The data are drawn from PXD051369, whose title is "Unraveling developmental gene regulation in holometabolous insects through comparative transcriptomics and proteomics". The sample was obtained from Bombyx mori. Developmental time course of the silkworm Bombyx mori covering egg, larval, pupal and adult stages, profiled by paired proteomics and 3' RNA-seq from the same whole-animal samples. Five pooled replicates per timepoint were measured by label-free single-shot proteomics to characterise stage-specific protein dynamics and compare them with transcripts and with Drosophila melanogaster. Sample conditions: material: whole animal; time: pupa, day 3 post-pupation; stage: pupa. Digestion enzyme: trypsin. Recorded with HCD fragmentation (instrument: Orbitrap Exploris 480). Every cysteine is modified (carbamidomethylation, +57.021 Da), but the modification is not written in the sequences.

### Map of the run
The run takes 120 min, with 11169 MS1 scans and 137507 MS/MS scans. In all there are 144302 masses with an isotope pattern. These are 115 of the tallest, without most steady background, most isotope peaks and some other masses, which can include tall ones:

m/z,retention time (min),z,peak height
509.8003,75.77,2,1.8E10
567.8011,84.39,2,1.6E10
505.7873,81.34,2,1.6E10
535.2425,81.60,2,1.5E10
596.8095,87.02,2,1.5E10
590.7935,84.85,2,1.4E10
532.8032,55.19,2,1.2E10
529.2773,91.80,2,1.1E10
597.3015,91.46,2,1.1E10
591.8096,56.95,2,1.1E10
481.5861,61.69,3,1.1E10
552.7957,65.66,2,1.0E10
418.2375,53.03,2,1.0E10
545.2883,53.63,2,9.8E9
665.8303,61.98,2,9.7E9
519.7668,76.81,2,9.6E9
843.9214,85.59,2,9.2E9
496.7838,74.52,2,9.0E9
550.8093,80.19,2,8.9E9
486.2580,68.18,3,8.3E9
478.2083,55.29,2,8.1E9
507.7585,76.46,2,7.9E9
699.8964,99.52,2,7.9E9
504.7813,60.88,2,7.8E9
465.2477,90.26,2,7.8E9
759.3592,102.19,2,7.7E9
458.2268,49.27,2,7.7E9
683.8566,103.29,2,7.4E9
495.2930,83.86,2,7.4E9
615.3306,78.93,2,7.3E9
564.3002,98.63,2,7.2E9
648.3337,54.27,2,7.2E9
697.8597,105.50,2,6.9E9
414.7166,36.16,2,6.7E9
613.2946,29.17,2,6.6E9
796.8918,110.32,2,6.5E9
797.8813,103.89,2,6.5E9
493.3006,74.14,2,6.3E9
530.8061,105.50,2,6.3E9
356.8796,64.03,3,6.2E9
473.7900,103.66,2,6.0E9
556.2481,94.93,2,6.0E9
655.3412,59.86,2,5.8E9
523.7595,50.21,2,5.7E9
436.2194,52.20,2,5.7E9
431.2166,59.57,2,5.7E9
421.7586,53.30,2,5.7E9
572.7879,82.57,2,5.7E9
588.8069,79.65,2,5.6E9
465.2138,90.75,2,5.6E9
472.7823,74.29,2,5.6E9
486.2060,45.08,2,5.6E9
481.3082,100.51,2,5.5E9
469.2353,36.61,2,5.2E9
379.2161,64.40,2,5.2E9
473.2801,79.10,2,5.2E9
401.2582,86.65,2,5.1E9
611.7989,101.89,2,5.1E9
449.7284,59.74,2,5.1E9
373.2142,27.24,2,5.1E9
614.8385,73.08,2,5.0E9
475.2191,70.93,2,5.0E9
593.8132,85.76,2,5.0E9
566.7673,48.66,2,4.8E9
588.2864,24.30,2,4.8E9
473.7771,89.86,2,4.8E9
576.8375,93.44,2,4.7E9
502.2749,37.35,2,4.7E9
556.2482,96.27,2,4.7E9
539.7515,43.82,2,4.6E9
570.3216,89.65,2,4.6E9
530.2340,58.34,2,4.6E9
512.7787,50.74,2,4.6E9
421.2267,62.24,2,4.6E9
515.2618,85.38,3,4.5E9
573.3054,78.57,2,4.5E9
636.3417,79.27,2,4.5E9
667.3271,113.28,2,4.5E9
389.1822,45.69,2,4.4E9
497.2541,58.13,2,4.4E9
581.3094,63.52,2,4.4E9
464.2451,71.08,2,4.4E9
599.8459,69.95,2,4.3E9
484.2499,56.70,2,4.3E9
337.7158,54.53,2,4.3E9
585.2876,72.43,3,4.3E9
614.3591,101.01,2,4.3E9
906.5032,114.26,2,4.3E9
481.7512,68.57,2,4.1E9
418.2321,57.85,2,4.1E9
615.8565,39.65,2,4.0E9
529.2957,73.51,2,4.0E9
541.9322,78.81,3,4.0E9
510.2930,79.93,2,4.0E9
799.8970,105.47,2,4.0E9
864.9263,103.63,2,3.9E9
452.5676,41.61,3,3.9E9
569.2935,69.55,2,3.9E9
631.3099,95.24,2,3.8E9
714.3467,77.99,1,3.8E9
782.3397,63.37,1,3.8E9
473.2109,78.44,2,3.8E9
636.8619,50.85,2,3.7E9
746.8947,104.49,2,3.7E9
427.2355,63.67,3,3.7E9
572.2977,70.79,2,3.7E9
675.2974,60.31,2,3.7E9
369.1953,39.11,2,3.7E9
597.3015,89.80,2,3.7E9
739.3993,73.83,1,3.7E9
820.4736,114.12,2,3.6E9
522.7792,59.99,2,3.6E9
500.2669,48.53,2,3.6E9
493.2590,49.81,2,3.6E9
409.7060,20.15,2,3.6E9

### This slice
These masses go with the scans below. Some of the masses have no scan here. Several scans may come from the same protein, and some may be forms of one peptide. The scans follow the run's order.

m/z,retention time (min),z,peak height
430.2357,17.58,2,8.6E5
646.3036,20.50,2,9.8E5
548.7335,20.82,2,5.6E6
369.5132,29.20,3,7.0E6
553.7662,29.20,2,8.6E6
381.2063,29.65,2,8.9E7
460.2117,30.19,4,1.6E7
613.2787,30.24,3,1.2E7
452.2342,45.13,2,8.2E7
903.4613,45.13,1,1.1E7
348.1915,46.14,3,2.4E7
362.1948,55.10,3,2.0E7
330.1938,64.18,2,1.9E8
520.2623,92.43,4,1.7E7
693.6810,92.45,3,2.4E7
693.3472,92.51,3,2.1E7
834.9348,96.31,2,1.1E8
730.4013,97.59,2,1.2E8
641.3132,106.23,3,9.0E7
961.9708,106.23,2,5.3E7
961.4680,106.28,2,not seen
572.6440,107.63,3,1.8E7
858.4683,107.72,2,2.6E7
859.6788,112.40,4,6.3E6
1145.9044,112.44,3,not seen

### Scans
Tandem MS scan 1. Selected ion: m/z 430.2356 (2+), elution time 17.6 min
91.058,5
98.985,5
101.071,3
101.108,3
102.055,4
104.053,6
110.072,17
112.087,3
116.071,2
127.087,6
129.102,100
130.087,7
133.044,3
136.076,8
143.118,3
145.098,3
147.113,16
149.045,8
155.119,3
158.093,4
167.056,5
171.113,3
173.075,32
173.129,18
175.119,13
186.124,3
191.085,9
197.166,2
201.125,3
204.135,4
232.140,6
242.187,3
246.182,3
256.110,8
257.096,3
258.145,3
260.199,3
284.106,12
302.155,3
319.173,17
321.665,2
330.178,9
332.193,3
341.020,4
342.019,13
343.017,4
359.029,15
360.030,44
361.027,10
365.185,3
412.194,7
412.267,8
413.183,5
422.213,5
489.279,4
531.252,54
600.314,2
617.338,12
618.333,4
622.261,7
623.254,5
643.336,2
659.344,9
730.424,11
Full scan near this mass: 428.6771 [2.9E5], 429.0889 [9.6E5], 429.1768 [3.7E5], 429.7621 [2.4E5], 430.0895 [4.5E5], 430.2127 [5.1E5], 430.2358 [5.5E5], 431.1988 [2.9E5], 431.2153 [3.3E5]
ID: SLKPDSGR [likely]
Marked peaks: 175.119 (y1), 232.140 (y2), 319.173 (y3), 531.252 (y5), 659.344 (y6), 330.178 (y6++), 201.125 (b2), 158.093 (y1-NH3), 321.665 (y6-NH3++), 173.129 (a2), 101.108 (imm(K)), 112.087 (imm(R-NH3))

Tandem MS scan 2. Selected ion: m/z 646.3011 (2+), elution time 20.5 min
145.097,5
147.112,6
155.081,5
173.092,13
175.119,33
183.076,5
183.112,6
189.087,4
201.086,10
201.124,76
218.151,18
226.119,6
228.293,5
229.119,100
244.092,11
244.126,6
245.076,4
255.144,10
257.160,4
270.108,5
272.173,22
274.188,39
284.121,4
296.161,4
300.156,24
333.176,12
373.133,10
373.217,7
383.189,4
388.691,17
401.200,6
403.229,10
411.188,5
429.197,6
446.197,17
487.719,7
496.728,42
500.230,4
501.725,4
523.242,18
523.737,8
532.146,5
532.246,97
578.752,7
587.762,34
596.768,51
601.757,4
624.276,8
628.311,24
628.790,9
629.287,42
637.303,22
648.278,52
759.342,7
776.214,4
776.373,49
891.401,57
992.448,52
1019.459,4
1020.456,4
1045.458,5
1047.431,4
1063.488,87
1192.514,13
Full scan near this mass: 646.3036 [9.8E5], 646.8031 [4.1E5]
ID: VEATDKDCTPR [near certain]
Marked peaks: 175.119 (y1), 272.173 (y2), 373.217 (y3), 648.278 (y5), 776.373 (y6), 388.691 (y6++), 891.401 (y7), 992.448 (y8), 496.728 (y8++), 1063.488 (y9), 532.246 (y9++), 596.768 (y10++), 229.119 (b2), 300.156 (b3), 401.200 (b4), 255.144 (y2-NH3), 487.719 (y8-H2O++), 523.242 (y9-H2O++), 523.737 (y9-NH3++), 587.762 (y10-H2O++), 383.189 (b4-H2O), 201.124 (a2), 637.303 (precursor-H2O++), 145.097 (int AT-CO), 155.081 (int AT-H2O), 173.092 (int AT), 183.076 (int EA-H2O), 201.086 (int EA)

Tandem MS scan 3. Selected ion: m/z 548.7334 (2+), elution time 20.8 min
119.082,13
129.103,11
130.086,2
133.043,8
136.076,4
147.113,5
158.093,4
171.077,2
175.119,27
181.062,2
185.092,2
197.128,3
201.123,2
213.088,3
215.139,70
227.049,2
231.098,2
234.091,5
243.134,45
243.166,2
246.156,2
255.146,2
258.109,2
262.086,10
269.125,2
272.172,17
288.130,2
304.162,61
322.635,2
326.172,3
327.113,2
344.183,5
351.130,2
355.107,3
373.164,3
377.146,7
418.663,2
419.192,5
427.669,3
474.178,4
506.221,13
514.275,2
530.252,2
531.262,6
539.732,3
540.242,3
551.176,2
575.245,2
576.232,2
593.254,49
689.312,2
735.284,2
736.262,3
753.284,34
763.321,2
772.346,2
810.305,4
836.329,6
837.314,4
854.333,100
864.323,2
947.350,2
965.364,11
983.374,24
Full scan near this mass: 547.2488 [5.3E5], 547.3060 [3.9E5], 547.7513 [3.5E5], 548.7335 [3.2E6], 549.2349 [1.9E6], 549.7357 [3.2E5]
ID: LETCSSDER [near certain]
Marked peaks: 175.119 (y1), 304.162 (y2), 419.192 (y3), 506.221 (y4), 593.254 (y5), 753.284 (y6), 377.146 (y6++), 854.333 (y7), 427.669 (y7++), 983.374 (y8), 243.134 (b2), 344.183 (b3), 158.093 (y1-NH3), 575.245 (y5-H2O), 576.232 (y5-NH3), 736.262 (y6-NH3), 836.329 (y7-H2O), 837.314 (y7-NH3), 418.663 (y7-H2O++), 965.364 (y8-H2O), 326.172 (b3-H2O), 215.139 (a2), 539.732 (precursor-H2O++), 213.088 (int ET-H2O), 231.098 (int ET), 234.091 (int TC-CO), 262.086 (int TC), 133.043 (imm(C(cam)))

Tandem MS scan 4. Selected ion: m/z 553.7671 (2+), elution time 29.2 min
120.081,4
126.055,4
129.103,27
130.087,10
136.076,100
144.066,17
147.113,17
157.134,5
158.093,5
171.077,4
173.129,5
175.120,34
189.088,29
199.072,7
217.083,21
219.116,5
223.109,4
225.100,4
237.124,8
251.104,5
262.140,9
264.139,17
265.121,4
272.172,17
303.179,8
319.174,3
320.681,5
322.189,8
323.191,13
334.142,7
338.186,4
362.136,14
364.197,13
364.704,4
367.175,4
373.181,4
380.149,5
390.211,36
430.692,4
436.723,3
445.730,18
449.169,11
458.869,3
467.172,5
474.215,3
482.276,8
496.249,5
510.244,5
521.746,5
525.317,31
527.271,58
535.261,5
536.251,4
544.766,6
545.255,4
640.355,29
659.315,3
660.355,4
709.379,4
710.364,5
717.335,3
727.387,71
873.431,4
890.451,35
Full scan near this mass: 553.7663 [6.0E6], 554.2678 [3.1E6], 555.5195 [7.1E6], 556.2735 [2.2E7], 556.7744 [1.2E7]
ID: DTYSLHSQR [near certain]
Marked peaks: 175.120 (y1), 303.179 (y2), 390.211 (y3), 527.271 (y4), 264.139 (y4++), 640.355 (y5), 320.681 (y5++), 727.387 (y6), 364.197 (y6++), 890.451 (y7), 445.730 (y7++), 496.249 (y8++), 217.083 (b2), 380.149 (b3), 158.093 (y1-NH3), 373.181 (y3-NH3), 510.244 (y4-NH3), 709.379 (y6-H2O), 710.364 (y6-NH3), 873.431 (y7-NH3), 436.723 (y7-H2O++), 199.072 (b2-H2O), 362.136 (b3-H2O), 449.169 (b4-H2O), 189.088 (a2), 544.766 (precursor-H2O++), 545.255 (precursor-NH3++), 223.109 (int YS-CO), 225.100 (int HS), 237.124 (int TY-CO), 251.104 (int YS), 265.121 (int TY), 338.186 (int SLH), 136.076 (imm(Y))

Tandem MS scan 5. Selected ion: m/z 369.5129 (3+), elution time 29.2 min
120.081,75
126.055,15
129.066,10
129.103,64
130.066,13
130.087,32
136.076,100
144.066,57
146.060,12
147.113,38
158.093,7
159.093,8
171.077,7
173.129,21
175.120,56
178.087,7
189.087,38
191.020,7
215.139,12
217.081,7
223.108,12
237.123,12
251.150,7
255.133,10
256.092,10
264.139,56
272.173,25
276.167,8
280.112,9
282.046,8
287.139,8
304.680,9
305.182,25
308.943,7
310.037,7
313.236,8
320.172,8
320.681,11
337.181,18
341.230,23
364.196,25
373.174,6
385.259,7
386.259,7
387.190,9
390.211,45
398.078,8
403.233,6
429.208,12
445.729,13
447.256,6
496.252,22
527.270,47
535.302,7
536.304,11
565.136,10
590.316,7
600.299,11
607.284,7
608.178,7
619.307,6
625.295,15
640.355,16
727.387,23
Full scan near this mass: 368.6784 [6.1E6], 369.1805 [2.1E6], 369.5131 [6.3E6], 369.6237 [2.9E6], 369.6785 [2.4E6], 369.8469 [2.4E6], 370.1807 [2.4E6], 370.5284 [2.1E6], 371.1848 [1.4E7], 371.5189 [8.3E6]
The same neutral mass as scan 4, at another charge and at about the same time. Shared peaks include that scan's y4, y4++, y5, y5++, y6, y6++, y7++ and y8++.
ID: DTYSLHSQR [near certain]
Marked peaks: 175.120 (y1), 390.211 (y3), 527.270 (y4), 264.139 (y4++), 640.355 (y5), 320.681 (y5++), 727.387 (y6), 364.196 (y6++), 445.729 (y7++), 496.252 (y8++), 217.081 (b2), 158.093 (y1-NH3), 255.133 (y4-H2O++), 189.087 (a2), 136.076 (imm(Y))

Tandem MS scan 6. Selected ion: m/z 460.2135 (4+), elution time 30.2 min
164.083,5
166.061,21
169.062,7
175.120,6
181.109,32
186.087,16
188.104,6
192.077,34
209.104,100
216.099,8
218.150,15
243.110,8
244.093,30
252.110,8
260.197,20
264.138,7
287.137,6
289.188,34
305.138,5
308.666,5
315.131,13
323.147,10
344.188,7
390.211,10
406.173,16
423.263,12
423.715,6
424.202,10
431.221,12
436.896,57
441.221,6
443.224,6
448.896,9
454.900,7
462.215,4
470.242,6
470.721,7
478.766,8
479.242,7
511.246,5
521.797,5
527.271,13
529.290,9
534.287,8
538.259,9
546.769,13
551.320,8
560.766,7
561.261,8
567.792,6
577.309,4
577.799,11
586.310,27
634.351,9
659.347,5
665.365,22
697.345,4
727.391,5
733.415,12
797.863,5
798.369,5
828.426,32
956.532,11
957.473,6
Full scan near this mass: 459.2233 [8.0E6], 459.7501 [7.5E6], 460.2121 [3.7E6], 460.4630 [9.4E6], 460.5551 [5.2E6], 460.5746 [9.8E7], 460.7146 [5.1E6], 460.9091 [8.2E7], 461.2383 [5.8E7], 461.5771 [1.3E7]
Relative to scan 4, this peptide measures about 731.31 Da heavier. Shared peaks include that scan's y1, y3, y4, y4++ and y6.
ID: VGSGCDRDTYSLHSQR [very likely]
Marked peaks: 175.120 (y1), 390.211 (y3), 527.271 (y4), 264.138 (y4++), 727.391 (y6), 797.863 (y13++), 798.369 (y13++ 13C)
Another precursor seems to contribute: AHNTKYNQYLK/3 at m/z 460.58, with 209.104 (b2), 260.197 (y2), 323.147 (b3), 423.263 (y3), 551.320 (y4), 665.365 (y5), 828.426 (y6), 956.532 (y7)

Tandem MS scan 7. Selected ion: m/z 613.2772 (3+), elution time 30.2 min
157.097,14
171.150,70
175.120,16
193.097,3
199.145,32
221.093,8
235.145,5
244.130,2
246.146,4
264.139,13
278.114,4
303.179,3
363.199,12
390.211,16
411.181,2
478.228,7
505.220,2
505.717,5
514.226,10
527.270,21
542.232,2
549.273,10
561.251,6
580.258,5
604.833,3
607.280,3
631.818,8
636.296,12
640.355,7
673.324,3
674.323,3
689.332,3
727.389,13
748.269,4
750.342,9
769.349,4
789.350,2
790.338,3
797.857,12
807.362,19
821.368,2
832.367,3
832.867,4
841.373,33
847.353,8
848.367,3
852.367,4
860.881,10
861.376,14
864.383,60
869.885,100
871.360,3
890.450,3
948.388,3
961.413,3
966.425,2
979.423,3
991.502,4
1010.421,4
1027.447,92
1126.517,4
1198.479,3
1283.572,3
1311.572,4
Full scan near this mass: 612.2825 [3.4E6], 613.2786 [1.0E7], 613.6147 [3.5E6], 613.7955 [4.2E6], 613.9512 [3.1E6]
The same neutral mass as scan 6, in a different charge state and at about the same time. The peaks in common include that scan's y1, y3, y4, y4++, y6 and y13++.
ID: VGSGCDRDTYSLHSQR [very likely]
Marked peaks: 175.120 (y1), 303.179 (y2), 390.211 (y3), 527.270 (y4), 264.139 (y4++), 640.355 (y5), 727.389 (y6), 890.450 (y7), 991.502 (y8), 631.818 (y10++), 689.332 (y11++), 769.349 (y12++), 797.857 (y13++), 841.373 (y14++), 561.251 (y14+++), 869.885 (y15++), 580.258 (y15+++), 157.097 (b2), 244.130 (b3), 948.388 (b9), 1198.479 (b11), 1311.572 (b12), 832.367 (b15++), 789.350 (y13-NH3++), 832.867 (y14-NH3++), 860.881 (y15-H2O++), 861.376 (y15-NH3++), 1283.572 (a12), 607.280 (precursor-H2O+++)
Another precursor seems to contribute: VVYGGNSADSTR/2 at m/z 613.29, with 199.145 (b2), 363.199 (y3), 478.228 (y4), 636.296 (y6), 750.342 (y7), 807.362 (y8), 864.383 (y9), 1027.447 (y10), 1126.517 (y11)

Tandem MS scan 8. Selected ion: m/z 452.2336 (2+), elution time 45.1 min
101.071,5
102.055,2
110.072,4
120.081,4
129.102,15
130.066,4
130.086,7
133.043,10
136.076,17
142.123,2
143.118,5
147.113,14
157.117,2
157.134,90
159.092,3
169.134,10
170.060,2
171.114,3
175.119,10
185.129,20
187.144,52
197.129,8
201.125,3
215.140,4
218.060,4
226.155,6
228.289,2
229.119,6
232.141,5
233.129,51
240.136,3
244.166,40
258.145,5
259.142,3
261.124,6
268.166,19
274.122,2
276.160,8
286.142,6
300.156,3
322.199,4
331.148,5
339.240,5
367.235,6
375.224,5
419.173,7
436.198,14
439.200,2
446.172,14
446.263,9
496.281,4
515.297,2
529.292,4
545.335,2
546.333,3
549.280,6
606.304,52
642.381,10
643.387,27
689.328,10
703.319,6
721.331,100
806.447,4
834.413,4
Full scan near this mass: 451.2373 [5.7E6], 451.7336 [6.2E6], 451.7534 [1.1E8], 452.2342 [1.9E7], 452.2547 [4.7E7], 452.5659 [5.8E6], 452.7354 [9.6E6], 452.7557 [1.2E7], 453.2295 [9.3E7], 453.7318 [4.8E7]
ID: TICGLDPK [near certain]
Marked peaks: 147.113 (y1), 244.166 (y2), 529.292 (y5), 689.328 (y6), 215.140 (b2), 129.102 (y1-H2O), 130.086 (y1-NH3), 226.155 (y2-H2O), 197.129 (b2-H2O), 187.144 (a2), 133.043 (imm(C(cam)))

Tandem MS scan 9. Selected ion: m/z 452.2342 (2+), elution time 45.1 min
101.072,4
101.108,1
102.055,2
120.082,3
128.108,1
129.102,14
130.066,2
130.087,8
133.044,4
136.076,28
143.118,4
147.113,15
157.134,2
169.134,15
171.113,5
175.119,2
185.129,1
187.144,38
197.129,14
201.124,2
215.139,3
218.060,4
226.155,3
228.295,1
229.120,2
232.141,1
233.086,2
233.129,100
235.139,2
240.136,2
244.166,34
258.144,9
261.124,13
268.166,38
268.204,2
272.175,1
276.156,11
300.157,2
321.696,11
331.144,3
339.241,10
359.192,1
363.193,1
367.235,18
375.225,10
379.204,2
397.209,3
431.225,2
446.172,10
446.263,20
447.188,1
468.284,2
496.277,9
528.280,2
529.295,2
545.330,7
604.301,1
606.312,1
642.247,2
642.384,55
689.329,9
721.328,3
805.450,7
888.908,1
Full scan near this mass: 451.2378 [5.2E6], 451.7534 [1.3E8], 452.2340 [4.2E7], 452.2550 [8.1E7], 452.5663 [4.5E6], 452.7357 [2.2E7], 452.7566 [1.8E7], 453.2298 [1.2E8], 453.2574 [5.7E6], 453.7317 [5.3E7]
The same precursor as scan 8 and at about the same time. Recurring here: that scan's b2, y1, y2, y5 and y6.
ID: TICGLDPK [near certain]
Marked peaks: 147.113 (y1), 244.166 (y2), 359.192 (y3), 529.295 (y5), 689.329 (y6), 215.139 (b2), 129.102 (y1-H2O), 130.087 (y1-NH3), 226.155 (y2-H2O), 197.129 (b2-H2O), 187.144 (a2), 331.144 (int ICG), 446.172 (int CGLD), 101.108 (imm(K)), 133.044 (imm(C(cam)))

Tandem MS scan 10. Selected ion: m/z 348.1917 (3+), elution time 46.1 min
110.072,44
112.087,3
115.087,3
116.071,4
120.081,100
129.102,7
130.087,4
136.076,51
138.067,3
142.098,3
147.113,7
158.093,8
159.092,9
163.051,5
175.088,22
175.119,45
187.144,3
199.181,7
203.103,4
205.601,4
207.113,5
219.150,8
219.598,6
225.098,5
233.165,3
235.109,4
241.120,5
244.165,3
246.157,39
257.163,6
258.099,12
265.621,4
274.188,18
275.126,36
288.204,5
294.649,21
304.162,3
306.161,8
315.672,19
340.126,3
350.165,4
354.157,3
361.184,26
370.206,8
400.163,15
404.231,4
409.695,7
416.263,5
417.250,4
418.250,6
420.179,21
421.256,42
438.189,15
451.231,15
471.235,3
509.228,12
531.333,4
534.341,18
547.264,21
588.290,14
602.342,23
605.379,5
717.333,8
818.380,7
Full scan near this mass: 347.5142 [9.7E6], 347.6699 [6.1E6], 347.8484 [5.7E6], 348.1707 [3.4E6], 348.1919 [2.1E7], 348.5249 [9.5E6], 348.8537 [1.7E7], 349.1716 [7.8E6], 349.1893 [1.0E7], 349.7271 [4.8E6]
ID: HHYALFVR [near certain]
Marked peaks: 175.119 (y1), 274.188 (y2), 421.256 (y3), 534.341 (y4), 605.379 (y5), 275.126 (b2), 138.067 (b2++), 438.189 (b3), 219.598 (b3++), 509.228 (b4), 158.093 (y1-NH3), 257.163 (y2-NH3), 404.231 (y3-NH3), 420.179 (b3-H2O), 207.113 (int YA-CO), 235.109 (int YA), 110.072 (imm(H)), 112.087 (imm(R-NH3)), 120.081 (imm(F)), 136.076 (imm(Y))
Another precursor seems to contribute: LLTEHFER/3 at m/z 348.85, with 304.162 (y2), 451.231 (y3), 588.290 (y4), 717.333 (y5), 818.380 (y6)

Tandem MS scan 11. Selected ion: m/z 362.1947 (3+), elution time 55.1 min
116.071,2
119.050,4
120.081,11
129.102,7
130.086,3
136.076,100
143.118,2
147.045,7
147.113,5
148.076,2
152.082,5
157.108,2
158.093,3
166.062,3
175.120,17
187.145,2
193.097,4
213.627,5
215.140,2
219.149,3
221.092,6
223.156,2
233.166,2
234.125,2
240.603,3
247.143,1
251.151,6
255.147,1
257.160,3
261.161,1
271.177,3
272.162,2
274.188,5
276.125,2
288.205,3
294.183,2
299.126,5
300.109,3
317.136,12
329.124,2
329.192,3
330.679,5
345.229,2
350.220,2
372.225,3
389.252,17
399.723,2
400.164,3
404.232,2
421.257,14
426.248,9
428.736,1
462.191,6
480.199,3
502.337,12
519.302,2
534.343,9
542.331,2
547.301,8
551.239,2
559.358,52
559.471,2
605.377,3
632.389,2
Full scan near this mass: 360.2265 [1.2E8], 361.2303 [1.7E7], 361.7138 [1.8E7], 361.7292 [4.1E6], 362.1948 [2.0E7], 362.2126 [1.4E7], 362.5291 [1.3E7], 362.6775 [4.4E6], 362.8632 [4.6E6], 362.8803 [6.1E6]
Relative to scan 10, this peptide measures about 42.01 Da heavier. Recurring here: that scan's y1, y2, y3, y4 and y5. Shifted by that mass, divided by the ion's charge: that scan's b2 to 317.136, b3 to 480.199, b3++ to 240.603, b4 to 551.239.
ID: [Acetyl]-HHYALFVR [very likely]
Marked peaks: 175.120 (y1), 274.188 (y2), 421.257 (y3), 534.343 (y4), 605.377 (y5), 317.136 (b2), 480.199 (b3), 240.603 (b3++), 551.239 (b4), 276.125 (b4++), 157.108 (y1-H2O), 158.093 (y1-NH3), 257.160 (y2-NH3), 404.232 (y3-NH3), 299.126 (b2-H2O), 462.191 (b3-H2O), 152.082 (a1), 219.149 (int FV-CO), 233.166 (int LF-CO), 247.143 (int FV), 261.161 (int LF), 120.081 (imm(F)), 136.076 (imm(Y))

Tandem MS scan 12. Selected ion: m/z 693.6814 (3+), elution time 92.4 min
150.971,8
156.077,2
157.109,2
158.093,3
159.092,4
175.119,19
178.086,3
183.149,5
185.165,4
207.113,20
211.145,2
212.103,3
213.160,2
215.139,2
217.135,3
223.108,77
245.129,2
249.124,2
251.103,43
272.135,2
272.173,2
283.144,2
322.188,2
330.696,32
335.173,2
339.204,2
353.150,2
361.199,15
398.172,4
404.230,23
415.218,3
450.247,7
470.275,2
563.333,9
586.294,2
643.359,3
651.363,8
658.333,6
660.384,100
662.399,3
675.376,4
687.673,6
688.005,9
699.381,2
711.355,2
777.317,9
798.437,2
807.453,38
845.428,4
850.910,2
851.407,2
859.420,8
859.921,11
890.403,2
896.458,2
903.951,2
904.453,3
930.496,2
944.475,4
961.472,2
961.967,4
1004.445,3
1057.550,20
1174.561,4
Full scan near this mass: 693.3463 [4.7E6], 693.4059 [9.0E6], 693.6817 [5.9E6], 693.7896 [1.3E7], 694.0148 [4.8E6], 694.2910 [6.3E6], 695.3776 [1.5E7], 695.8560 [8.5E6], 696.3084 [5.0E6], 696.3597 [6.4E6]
ID: RDFGEGDLNIFRPAEWR selected as M+1 [near certain]
Marked peaks: 175.119 (y1), 361.199 (y2), 658.333 (y5), 651.363 (y10++), 903.951 (y15++), 961.472 (y16++), 272.135 (b2), 777.317 (b7), 890.403 (b8), 1004.445 (b9), 859.420 (b15++), 157.109 (y1-H2O), 158.093 (y1-NH3), 944.475 (y7-NH3), 850.910 (b15-NH3++), 687.673 (precursor-NH3+++), 159.092 (imm(W)), 688.005 (precursor-NH3+++ 13C), 851.407 (b15-NH3++ 13C), 859.921 (b15++ 13C), 904.453 (y15++ 13C), 961.967 (y16++ 13C)

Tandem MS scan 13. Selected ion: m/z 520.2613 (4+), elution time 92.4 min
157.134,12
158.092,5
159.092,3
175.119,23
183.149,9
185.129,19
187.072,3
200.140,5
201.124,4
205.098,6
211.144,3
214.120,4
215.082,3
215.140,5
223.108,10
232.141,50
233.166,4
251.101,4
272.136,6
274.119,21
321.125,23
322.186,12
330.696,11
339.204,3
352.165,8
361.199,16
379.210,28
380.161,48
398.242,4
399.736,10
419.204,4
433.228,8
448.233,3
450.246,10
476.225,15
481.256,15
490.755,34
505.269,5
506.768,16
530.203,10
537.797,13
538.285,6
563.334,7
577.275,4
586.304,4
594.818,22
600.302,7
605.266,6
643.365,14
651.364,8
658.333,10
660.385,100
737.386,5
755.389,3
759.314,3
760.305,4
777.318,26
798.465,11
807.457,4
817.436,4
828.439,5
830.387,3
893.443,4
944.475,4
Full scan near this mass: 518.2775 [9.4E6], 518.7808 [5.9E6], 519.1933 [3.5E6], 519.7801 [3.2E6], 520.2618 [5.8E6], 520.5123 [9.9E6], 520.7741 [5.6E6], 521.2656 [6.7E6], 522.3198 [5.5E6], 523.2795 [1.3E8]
ID: RDFGEGDLNIFRPAEWR [near certain]
Marked peaks: 175.119 (y1), 361.199 (y2), 658.333 (y5), 481.256 (y7++), 537.797 (y8++), 594.818 (y9++), 651.364 (y10++), 737.386 (y12++), 272.136 (b2), 419.204 (b3), 476.225 (b4), 605.266 (b5), 777.318 (b7), 158.092 (y1-NH3), 944.475 (y7-NH3), 586.304 (y9-NH3++), 759.314 (b7-H2O), 380.161 (b7-H2O++), 448.233 (a4), 577.275 (a5), 159.092 (imm(W))

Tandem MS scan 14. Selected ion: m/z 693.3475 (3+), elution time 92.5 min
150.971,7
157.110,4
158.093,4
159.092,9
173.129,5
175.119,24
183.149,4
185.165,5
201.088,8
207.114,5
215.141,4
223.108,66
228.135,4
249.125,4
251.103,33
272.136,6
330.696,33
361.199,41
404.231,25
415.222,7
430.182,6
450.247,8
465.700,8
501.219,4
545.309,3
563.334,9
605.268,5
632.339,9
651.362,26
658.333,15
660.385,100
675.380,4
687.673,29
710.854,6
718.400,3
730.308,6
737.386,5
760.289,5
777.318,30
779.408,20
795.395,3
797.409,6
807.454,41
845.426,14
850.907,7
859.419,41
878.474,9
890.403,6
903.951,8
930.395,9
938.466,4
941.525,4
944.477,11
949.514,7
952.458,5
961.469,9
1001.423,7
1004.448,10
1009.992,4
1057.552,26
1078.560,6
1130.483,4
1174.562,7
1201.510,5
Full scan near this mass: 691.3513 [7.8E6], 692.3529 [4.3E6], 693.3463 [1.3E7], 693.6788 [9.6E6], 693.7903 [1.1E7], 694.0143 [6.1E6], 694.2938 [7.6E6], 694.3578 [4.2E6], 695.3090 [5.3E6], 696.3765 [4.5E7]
Same neutral mass as scan 13, in a different charge state and at about the same time. The peaks in common include scan 13's b2, b5, b7, y1, y2, y5, y10++ and y12++.
ID: RDFGEGDLNIFRPAEWR [near certain]
Marked peaks: 175.119 (y1), 361.199 (y2), 658.333 (y5), 651.362 (y10++), 737.386 (y12++), 903.951 (y15++), 961.469 (y16++), 272.136 (b2), 605.268 (b5), 777.318 (b7), 890.403 (b8), 1004.448 (b9), 710.854 (b12++), 859.419 (b15++), 952.458 (b16++), 157.110 (y1-H2O), 158.093 (y1-NH3), 797.409 (y6-NH3), 944.477 (y7-NH3), 1057.552 (y8-NH3), 760.289 (b7-NH3), 850.907 (b15-NH3++), 687.673 (precursor-NH3+++), 159.092 (imm(W))
Another precursor seems to contribute: RSDANADEAAEAVFSELQR/3 at m/z 693.66, with 545.309 (y4), 632.339 (y5), 730.308 (b7), 779.408 (y6), 878.474 (y7), 930.395 (b9), 949.514 (y8), 1078.560 (y9), 1201.510 (b12)

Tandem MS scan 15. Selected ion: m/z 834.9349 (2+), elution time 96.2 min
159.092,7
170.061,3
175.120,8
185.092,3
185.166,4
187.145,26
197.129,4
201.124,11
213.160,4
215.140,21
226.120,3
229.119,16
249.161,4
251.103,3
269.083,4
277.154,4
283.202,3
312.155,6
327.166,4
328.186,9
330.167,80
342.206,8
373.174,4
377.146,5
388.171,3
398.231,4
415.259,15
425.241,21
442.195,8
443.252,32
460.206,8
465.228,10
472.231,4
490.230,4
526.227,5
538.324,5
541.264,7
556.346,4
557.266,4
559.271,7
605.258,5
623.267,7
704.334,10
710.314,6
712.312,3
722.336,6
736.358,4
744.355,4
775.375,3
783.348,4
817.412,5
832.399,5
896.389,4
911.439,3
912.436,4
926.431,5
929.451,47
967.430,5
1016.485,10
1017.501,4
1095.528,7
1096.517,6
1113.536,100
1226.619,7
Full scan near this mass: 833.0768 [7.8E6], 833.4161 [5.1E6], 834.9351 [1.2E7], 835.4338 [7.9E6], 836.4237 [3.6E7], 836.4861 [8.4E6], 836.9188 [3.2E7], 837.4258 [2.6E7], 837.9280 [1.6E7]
ID: TIDLLPSPGAGNEWAK [near certain]
Marked peaks: 704.334 (y6), 775.375 (y7), 832.399 (y8), 929.451 (y9), 465.228 (y9++), 1016.485 (y10), 1113.536 (y11), 557.266 (y11++), 1226.619 (y12), 215.140 (b2), 330.167 (b3), 443.252 (b4), 201.124 (y2-NH3), 911.439 (y9-H2O), 1095.528 (y11-H2O), 1096.517 (y11-NH3), 197.129 (b2-H2O), 312.155 (b3-H2O), 425.241 (b4-H2O), 538.324 (b5-H2O), 187.145 (a2), 415.259 (a4), 185.092 (int PS), 226.120 (int PGA), 229.119 (int ID), 342.206 (int IDL), 526.227 (int PGAGNE), 159.092 (imm(W))

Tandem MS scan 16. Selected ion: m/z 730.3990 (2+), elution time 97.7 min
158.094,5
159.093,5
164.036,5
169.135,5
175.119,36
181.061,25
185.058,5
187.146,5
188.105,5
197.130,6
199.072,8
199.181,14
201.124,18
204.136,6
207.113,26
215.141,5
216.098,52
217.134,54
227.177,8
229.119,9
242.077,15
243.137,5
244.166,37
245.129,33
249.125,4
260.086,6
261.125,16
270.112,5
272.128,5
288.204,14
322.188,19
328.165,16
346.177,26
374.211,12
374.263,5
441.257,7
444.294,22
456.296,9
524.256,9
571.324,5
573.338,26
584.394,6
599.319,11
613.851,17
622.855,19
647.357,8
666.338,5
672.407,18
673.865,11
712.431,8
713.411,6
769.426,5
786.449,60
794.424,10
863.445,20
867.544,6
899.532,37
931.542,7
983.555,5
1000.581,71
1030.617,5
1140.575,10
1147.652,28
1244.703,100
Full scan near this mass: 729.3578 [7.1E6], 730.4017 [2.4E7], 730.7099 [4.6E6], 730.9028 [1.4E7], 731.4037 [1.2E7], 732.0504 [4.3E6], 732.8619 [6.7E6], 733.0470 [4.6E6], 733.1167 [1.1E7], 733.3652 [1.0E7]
ID: SQPFTINVEGVIR [near certain]
Marked peaks: 175.119 (y1), 288.204 (y2), 444.294 (y4), 573.338 (y5), 672.407 (y6), 786.449 (y7), 899.532 (y8), 1000.581 (y9), 1147.652 (y10), 1244.703 (y11), 622.855 (y11++), 216.098 (b2), 158.094 (y1-NH3), 769.426 (y7-NH3), 983.555 (y9-NH3), 613.851 (y11-H2O++), 199.072 (b2-NH3), 188.105 (a2), 187.146 (int TI-CO), 197.130 (int TI-H2O), 201.124 (int VE-CO), 215.141 (int TI), 217.134 (int PF-CO), 229.119 (int VE), 245.129 (int PF), 249.125 (int FT), 328.165 (int PFT-H2O), 346.177 (int PFT)

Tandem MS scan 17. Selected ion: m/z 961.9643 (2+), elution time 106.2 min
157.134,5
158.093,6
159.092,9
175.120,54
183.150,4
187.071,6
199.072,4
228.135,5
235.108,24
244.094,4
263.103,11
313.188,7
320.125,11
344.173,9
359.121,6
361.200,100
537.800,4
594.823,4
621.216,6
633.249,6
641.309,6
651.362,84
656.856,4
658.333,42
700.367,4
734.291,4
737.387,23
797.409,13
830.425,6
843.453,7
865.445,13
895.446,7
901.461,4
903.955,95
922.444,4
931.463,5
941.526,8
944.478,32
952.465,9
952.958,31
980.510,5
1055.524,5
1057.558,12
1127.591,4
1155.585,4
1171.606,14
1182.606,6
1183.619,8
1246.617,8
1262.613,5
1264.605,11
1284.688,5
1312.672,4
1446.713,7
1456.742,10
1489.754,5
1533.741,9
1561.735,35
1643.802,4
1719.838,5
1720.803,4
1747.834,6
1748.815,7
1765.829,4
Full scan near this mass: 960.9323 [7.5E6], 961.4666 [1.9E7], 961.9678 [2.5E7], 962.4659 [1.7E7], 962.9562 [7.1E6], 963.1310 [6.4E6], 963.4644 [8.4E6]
ID: DFGEGDLNIFRPAEWR selected as M+1 [near certain]
Marked peaks: 175.120 (y1), 361.200 (y2), 658.333 (y5), 537.800 (y8++), 594.823 (y9++), 651.362 (y10++), 737.387 (y12++), 830.425 (y14++), 903.955 (y15++), 263.103 (b2), 320.125 (b3), 621.216 (b6), 1264.605 (b11), 1561.735 (b14), 1747.834 (b15), 158.093 (y1-NH3), 344.173 (y2-NH3), 641.309 (y5-NH3), 797.409 (y6-NH3), 944.478 (y7-NH3), 1057.558 (y8-NH3), 1171.606 (y9-NH3), 1284.688 (y10-NH3), 700.367 (y11-NH3++), 1456.742 (y12-NH3), 895.446 (y15-NH3++), 235.108 (a2), 1533.741 (a14), 952.465 (precursor-H2O++), 952.958 (precursor-NH3++), 187.071 (int GE), 228.135 (int LN), 244.094 (int GEG), 359.121 (int GEGD), 159.092 (imm(W))

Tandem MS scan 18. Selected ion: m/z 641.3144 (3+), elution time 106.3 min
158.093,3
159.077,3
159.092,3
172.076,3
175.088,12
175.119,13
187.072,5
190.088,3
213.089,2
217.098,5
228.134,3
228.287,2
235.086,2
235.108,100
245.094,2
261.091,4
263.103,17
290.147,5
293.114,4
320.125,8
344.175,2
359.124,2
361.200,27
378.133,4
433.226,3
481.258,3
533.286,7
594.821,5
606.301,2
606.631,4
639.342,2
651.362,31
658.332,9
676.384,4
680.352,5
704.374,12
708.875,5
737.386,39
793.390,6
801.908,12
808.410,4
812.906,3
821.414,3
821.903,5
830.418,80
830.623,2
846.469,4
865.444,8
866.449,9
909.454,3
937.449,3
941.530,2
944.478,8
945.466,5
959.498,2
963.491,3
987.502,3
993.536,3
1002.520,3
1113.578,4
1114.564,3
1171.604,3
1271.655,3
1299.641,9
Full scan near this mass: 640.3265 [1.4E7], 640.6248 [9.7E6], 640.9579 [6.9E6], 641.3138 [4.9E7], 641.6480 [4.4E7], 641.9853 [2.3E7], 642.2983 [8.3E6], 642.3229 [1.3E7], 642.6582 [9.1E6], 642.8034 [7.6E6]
Against scan 13, this peptide measures about 156.09 Da lighter. Recurring here: scan 13's y1, y2, y5, y7++, y9++, y10++ and y12++. Moved by the same mass: scan 13's b3 to 263.103 (b2 here), b4 to 320.125 (b3 here).
ID: DFGEGDLNIFRPAEWR [near certain]
Marked peaks: 175.119 (y1), 361.200 (y2), 658.332 (y5), 481.258 (y7++), 594.821 (y9++), 651.362 (y10++), 708.875 (y11++), 737.386 (y12++), 801.908 (y13++), 830.418 (y14++), 263.103 (b2), 320.125 (b3), 158.093 (y1-NH3), 344.175 (y2-NH3), 944.478 (y7-NH3), 1171.604 (y9-NH3), 793.390 (y13-NH3++), 821.414 (y14-H2O++), 821.903 (y14-NH3++), 245.094 (b2-H2O), 235.108 (a2), 159.077 (int GE-CO), 187.072 (int GE), 228.134 (int LN), 159.092 (imm(W))
Another precursor seems to contribute: RFELSAPWEQFPNFR/3 at m/z 641.99, with 533.286 (y4), 680.352 (y5), 704.374 (b6), 808.410 (y6), 987.502 (b8)

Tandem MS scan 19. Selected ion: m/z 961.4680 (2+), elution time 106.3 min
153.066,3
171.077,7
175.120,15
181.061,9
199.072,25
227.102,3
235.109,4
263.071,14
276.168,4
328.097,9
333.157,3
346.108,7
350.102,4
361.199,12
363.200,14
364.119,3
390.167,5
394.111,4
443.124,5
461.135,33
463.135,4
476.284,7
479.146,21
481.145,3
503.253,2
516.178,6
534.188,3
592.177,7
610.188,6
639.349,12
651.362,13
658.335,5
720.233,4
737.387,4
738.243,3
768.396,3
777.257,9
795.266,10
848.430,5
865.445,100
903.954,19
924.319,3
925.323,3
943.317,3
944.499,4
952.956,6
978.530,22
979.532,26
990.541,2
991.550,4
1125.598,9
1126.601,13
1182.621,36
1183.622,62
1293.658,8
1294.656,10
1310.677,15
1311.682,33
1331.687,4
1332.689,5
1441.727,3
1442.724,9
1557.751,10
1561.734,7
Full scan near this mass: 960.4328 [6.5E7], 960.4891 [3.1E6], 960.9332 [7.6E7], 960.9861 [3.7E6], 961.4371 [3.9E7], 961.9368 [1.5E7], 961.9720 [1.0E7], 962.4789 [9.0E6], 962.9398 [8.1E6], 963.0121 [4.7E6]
Same neutral mass as scan 18, at another charge and at about the same time. The peaks in common include that scan's y1, y2, y5, y10++ and y12++.
ID: DFGEGDLNIFRPAEWR [very likely]
Marked peaks: 175.120 (y1), 361.199 (y2), 658.335 (y5), 651.362 (y10++), 737.387 (y12++), 903.954 (y15++), 1561.734 (b14), 235.109 (a2), 952.956 (precursor-NH3++)

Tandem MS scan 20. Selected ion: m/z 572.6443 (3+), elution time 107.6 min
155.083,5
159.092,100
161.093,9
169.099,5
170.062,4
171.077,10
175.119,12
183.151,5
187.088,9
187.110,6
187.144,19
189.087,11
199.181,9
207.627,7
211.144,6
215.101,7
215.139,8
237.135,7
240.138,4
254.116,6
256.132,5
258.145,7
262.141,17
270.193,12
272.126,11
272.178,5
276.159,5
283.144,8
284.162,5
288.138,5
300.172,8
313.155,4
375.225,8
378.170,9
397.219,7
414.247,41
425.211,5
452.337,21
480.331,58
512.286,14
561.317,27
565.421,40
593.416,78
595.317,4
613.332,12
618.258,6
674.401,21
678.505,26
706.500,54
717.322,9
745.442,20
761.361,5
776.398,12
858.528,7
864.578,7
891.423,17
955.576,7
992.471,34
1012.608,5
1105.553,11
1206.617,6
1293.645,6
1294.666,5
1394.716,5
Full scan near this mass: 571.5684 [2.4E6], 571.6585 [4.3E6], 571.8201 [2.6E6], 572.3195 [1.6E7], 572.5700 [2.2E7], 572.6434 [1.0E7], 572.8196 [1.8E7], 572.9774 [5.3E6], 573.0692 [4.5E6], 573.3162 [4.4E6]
ID: VDYAPGTGPLALFPAAR [near certain]
Marked peaks: 175.119 (y1), 414.247 (y4), 207.627 (y4++), 561.317 (y5), 674.401 (y6), 745.442 (y7), 858.528 (y8), 955.576 (y9), 1012.608 (y10), 215.101 (b2), 378.170 (b3), 761.361 (b8), 300.172 (y3-NH3), 397.219 (y4-NH3), 187.110 (a2), 240.138 (int PAA), 256.132 (int PGT), 313.155 (int PGTG)
Another precursor seems to contribute: RLPLILWTSTLTDYTHVEK/4 at m/z 572.32, with 270.193 (b2), 276.159 (y2), 375.225 (y3), 480.331 (b4), 512.286 (y4), 593.416 (b5), 613.332 (y5), 706.500 (b6), 776.398 (y6), 891.423 (y7), 992.471 (y8), 1105.553 (y9), 1293.645 (y11)

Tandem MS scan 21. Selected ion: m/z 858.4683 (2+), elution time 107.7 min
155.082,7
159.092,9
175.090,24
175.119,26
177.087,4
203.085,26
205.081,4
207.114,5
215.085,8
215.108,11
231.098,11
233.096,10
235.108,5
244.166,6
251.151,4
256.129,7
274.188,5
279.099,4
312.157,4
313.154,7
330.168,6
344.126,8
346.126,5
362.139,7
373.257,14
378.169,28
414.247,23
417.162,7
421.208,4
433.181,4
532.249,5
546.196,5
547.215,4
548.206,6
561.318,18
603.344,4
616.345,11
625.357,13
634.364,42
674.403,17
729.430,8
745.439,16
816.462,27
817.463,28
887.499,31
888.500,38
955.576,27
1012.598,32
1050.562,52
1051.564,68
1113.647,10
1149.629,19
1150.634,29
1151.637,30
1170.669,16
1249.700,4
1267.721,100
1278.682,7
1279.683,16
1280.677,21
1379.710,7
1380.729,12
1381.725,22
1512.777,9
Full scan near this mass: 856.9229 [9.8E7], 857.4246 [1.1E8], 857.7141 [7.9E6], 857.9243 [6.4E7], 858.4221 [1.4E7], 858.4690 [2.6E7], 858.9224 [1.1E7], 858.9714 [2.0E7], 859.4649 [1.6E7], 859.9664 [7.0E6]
Same neutral mass as scan 20, in a different charge state and at about the same time. Shared peaks include scan 20's b3, y1, y4, y5, y6, y7, y9 and y10.
ID: VDYAPGTGPLALFPAAR [very likely]
Marked peaks: 175.119 (y1), 414.247 (y4), 561.318 (y5), 674.403 (y6), 745.439 (y7), 955.576 (y9), 1012.598 (y10), 1113.647 (y11), 1170.669 (y12), 1267.721 (y13), 634.364 (y13++), 378.169 (b3), 1249.700 (y13-H2O), 625.357 (y13-H2O++), 1381.725 (b14-H2O), 256.129 (int PGT), 313.154 (int PGTG)
Another precursor seems to contribute: AMMTEVYASIQDVVR/2 at m/z 856.92, with 203.085 (b2), 274.188 (y2), 373.257 (y3), 616.345 (y5), 729.430 (y6), 816.462 (y7), 887.499 (y8), 1050.562 (y9), 1149.629 (y10), 1278.682 (y11)

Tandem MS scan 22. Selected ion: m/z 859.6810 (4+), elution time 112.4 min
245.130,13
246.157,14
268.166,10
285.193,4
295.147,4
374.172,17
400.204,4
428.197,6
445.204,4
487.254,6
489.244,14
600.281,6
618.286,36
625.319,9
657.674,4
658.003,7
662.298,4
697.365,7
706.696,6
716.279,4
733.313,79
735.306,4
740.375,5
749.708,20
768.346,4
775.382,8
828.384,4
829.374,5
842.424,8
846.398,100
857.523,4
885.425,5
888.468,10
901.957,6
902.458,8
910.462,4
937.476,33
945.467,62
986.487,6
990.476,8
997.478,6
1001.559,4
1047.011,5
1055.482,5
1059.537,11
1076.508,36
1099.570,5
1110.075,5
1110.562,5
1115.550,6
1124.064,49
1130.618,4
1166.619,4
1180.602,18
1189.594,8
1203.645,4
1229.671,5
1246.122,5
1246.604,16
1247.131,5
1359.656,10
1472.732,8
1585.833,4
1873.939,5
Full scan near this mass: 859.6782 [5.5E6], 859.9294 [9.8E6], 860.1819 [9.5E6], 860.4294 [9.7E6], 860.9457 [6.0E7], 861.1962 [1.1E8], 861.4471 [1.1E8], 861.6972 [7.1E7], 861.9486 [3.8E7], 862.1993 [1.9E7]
ID: GPLCSFLILNNIHHGEAPFEIMVIDENEAR [near certain]
Marked peaks: 246.157 (y2), 489.244 (y4), 618.286 (y5), 733.313 (y6), 846.398 (y7), 945.467 (y8), 1076.508 (y9), 1189.594 (y10), 268.166 (b3), 428.197 (b4), 662.298 (b6), 775.382 (b7), 888.468 (b8), 1001.559 (b9), 901.957 (b16++), 1873.939 (b17), 937.476 (b17++), 625.319 (b17+++), 657.674 (b18+++), 1059.537 (b19++), 706.696 (b19+++), 1124.064 (b20++), 749.708 (b20+++), 1180.602 (b21++), 1246.122 (b22++), 600.281 (y5-H2O), 828.384 (y7-H2O), 829.374 (y7-NH3), 1115.550 (b20-NH3++), 400.204 (a4), 245.130 (int PF), 374.172 (int PFE), 487.254 (int PFEI), 658.003 (b18+++ 13C), 902.458 (b16++ 13C)

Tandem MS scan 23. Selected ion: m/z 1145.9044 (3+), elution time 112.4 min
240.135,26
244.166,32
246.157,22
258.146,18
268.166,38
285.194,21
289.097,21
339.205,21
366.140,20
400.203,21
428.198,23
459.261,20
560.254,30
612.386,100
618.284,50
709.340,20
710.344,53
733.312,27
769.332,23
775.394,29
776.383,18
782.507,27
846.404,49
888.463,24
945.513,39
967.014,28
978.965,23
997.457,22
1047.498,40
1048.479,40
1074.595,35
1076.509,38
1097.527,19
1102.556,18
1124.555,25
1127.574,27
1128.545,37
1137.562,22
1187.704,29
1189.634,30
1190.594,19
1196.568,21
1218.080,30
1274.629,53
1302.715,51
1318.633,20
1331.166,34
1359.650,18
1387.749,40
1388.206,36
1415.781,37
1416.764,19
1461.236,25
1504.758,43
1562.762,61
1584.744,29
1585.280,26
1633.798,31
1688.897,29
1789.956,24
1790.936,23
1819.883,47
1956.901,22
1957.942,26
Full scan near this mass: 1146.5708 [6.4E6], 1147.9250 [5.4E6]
The same neutral mass as scan 22, in a different charge state and at about the same time. Recurring here: scan 22's b4, b7, b8, y2, y5, y6, y7 and y9.
ID: GPLCSFLILNNIHHGEAPFEIMVIDENEAR [near certain]
Marked peaks: 246.157 (y2), 618.284 (y5), 733.312 (y6), 846.404 (y7), 1076.509 (y9), 1318.633 (y11), 1562.762 (y13), 1633.798 (y14), 1819.883 (y16), 1956.901 (y17), 978.965 (y17++), 1047.498 (y18++), 1218.080 (y21++), 1274.629 (y22++), 1331.166 (y23++), 1461.236 (y25++), 1504.758 (y26++), 1584.744 (y27++), 268.166 (b3), 428.198 (b4), 775.394 (b7), 888.463 (b8), 400.203 (a4)

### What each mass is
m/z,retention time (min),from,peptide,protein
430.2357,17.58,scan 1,SLKPDSGR (uncertain),"Cadherin domain-containing protein (A0A8R2R963), if the peptide is right"
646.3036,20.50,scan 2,VEATDKDCTPR,Cadherin domain-containing protein (A0A8R2R963)
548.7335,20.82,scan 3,LETCSSDER,Cadherin domain-containing protein (A0A8R2R963)
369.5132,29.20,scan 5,DTYSLHSQR,Cadherin domain-containing protein (A0A8R2R963)
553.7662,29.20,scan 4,DTYSLHSQR,Cadherin domain-containing protein (A0A8R2R963)
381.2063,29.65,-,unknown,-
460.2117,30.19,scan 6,VGSGCDRDTYSLHSQR,Cadherin domain-containing protein (A0A8R2R963)
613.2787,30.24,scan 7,VGSGCDRDTYSLHSQR,Cadherin domain-containing protein (A0A8R2R963)
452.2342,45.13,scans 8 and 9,TICGLDPK,Cadherin domain-containing protein (A0A8R2R963)
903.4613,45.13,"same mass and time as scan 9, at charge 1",TICGLDPK,Cadherin domain-containing protein (A0A8R2R963)
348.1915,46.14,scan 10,HHYALFVR,Cadherin domain-containing protein (A0A8R2R963)
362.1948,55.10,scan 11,[Acetyl]-HHYALFVR,Cadherin domain-containing protein (A0A8R2R963)
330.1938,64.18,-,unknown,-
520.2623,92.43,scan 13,RDFGEGDLNIFRPAEWR,Cadherin domain-containing protein (A0A8R2R963)
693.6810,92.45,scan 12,RDFGEGDLNIFRPAEWR selected as M+1,Cadherin domain-containing protein (A0A8R2R963)
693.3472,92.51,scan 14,RDFGEGDLNIFRPAEWR,Cadherin domain-containing protein (A0A8R2R963)
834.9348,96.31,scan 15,TIDLLPSPGAGNEWAK,Cadherin domain-containing protein (A0A8R2R963)
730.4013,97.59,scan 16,SQPFTINVEGVIR,Cadherin domain-containing protein (A0A8R2R963)
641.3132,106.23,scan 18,DFGEGDLNIFRPAEWR,Cadherin domain-containing protein (A0A8R2R963)
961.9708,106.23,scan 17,DFGEGDLNIFRPAEWR selected as M+1,Cadherin domain-containing protein (A0A8R2R963)
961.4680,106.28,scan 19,DFGEGDLNIFRPAEWR,Cadherin domain-containing protein (A0A8R2R963)
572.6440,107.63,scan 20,VDYAPGTGPLALFPAAR,Cadherin domain-containing protein (A0A8R2R963)
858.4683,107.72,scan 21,VDYAPGTGPLALFPAAR,Cadherin domain-containing protein (A0A8R2R963)
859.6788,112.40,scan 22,GPLCSFLILNNIHHGEAPFEIMVIDENEAR,Cadherin domain-containing protein (A0A8R2R963)
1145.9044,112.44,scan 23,GPLCSFLILNNIHHGEAPFEIMVIDENEAR,Cadherin domain-containing protein (A0A8R2R963)

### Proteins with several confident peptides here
- Scans 2, 3, 4, 5, 6, 7, 8, 9, 10, 11, 12, 13, 14, 15, 16, 17, 18, 19, 20, 21, 22 and 23: 12 peptides of Cadherin domain-containing protein (A0A8R2R963). These scans cover residues 62-91, 160-170, 184-196, 247-272, 290-329, 401-408 and 418-434 of its 953 residues. Scan 1 may belong here too.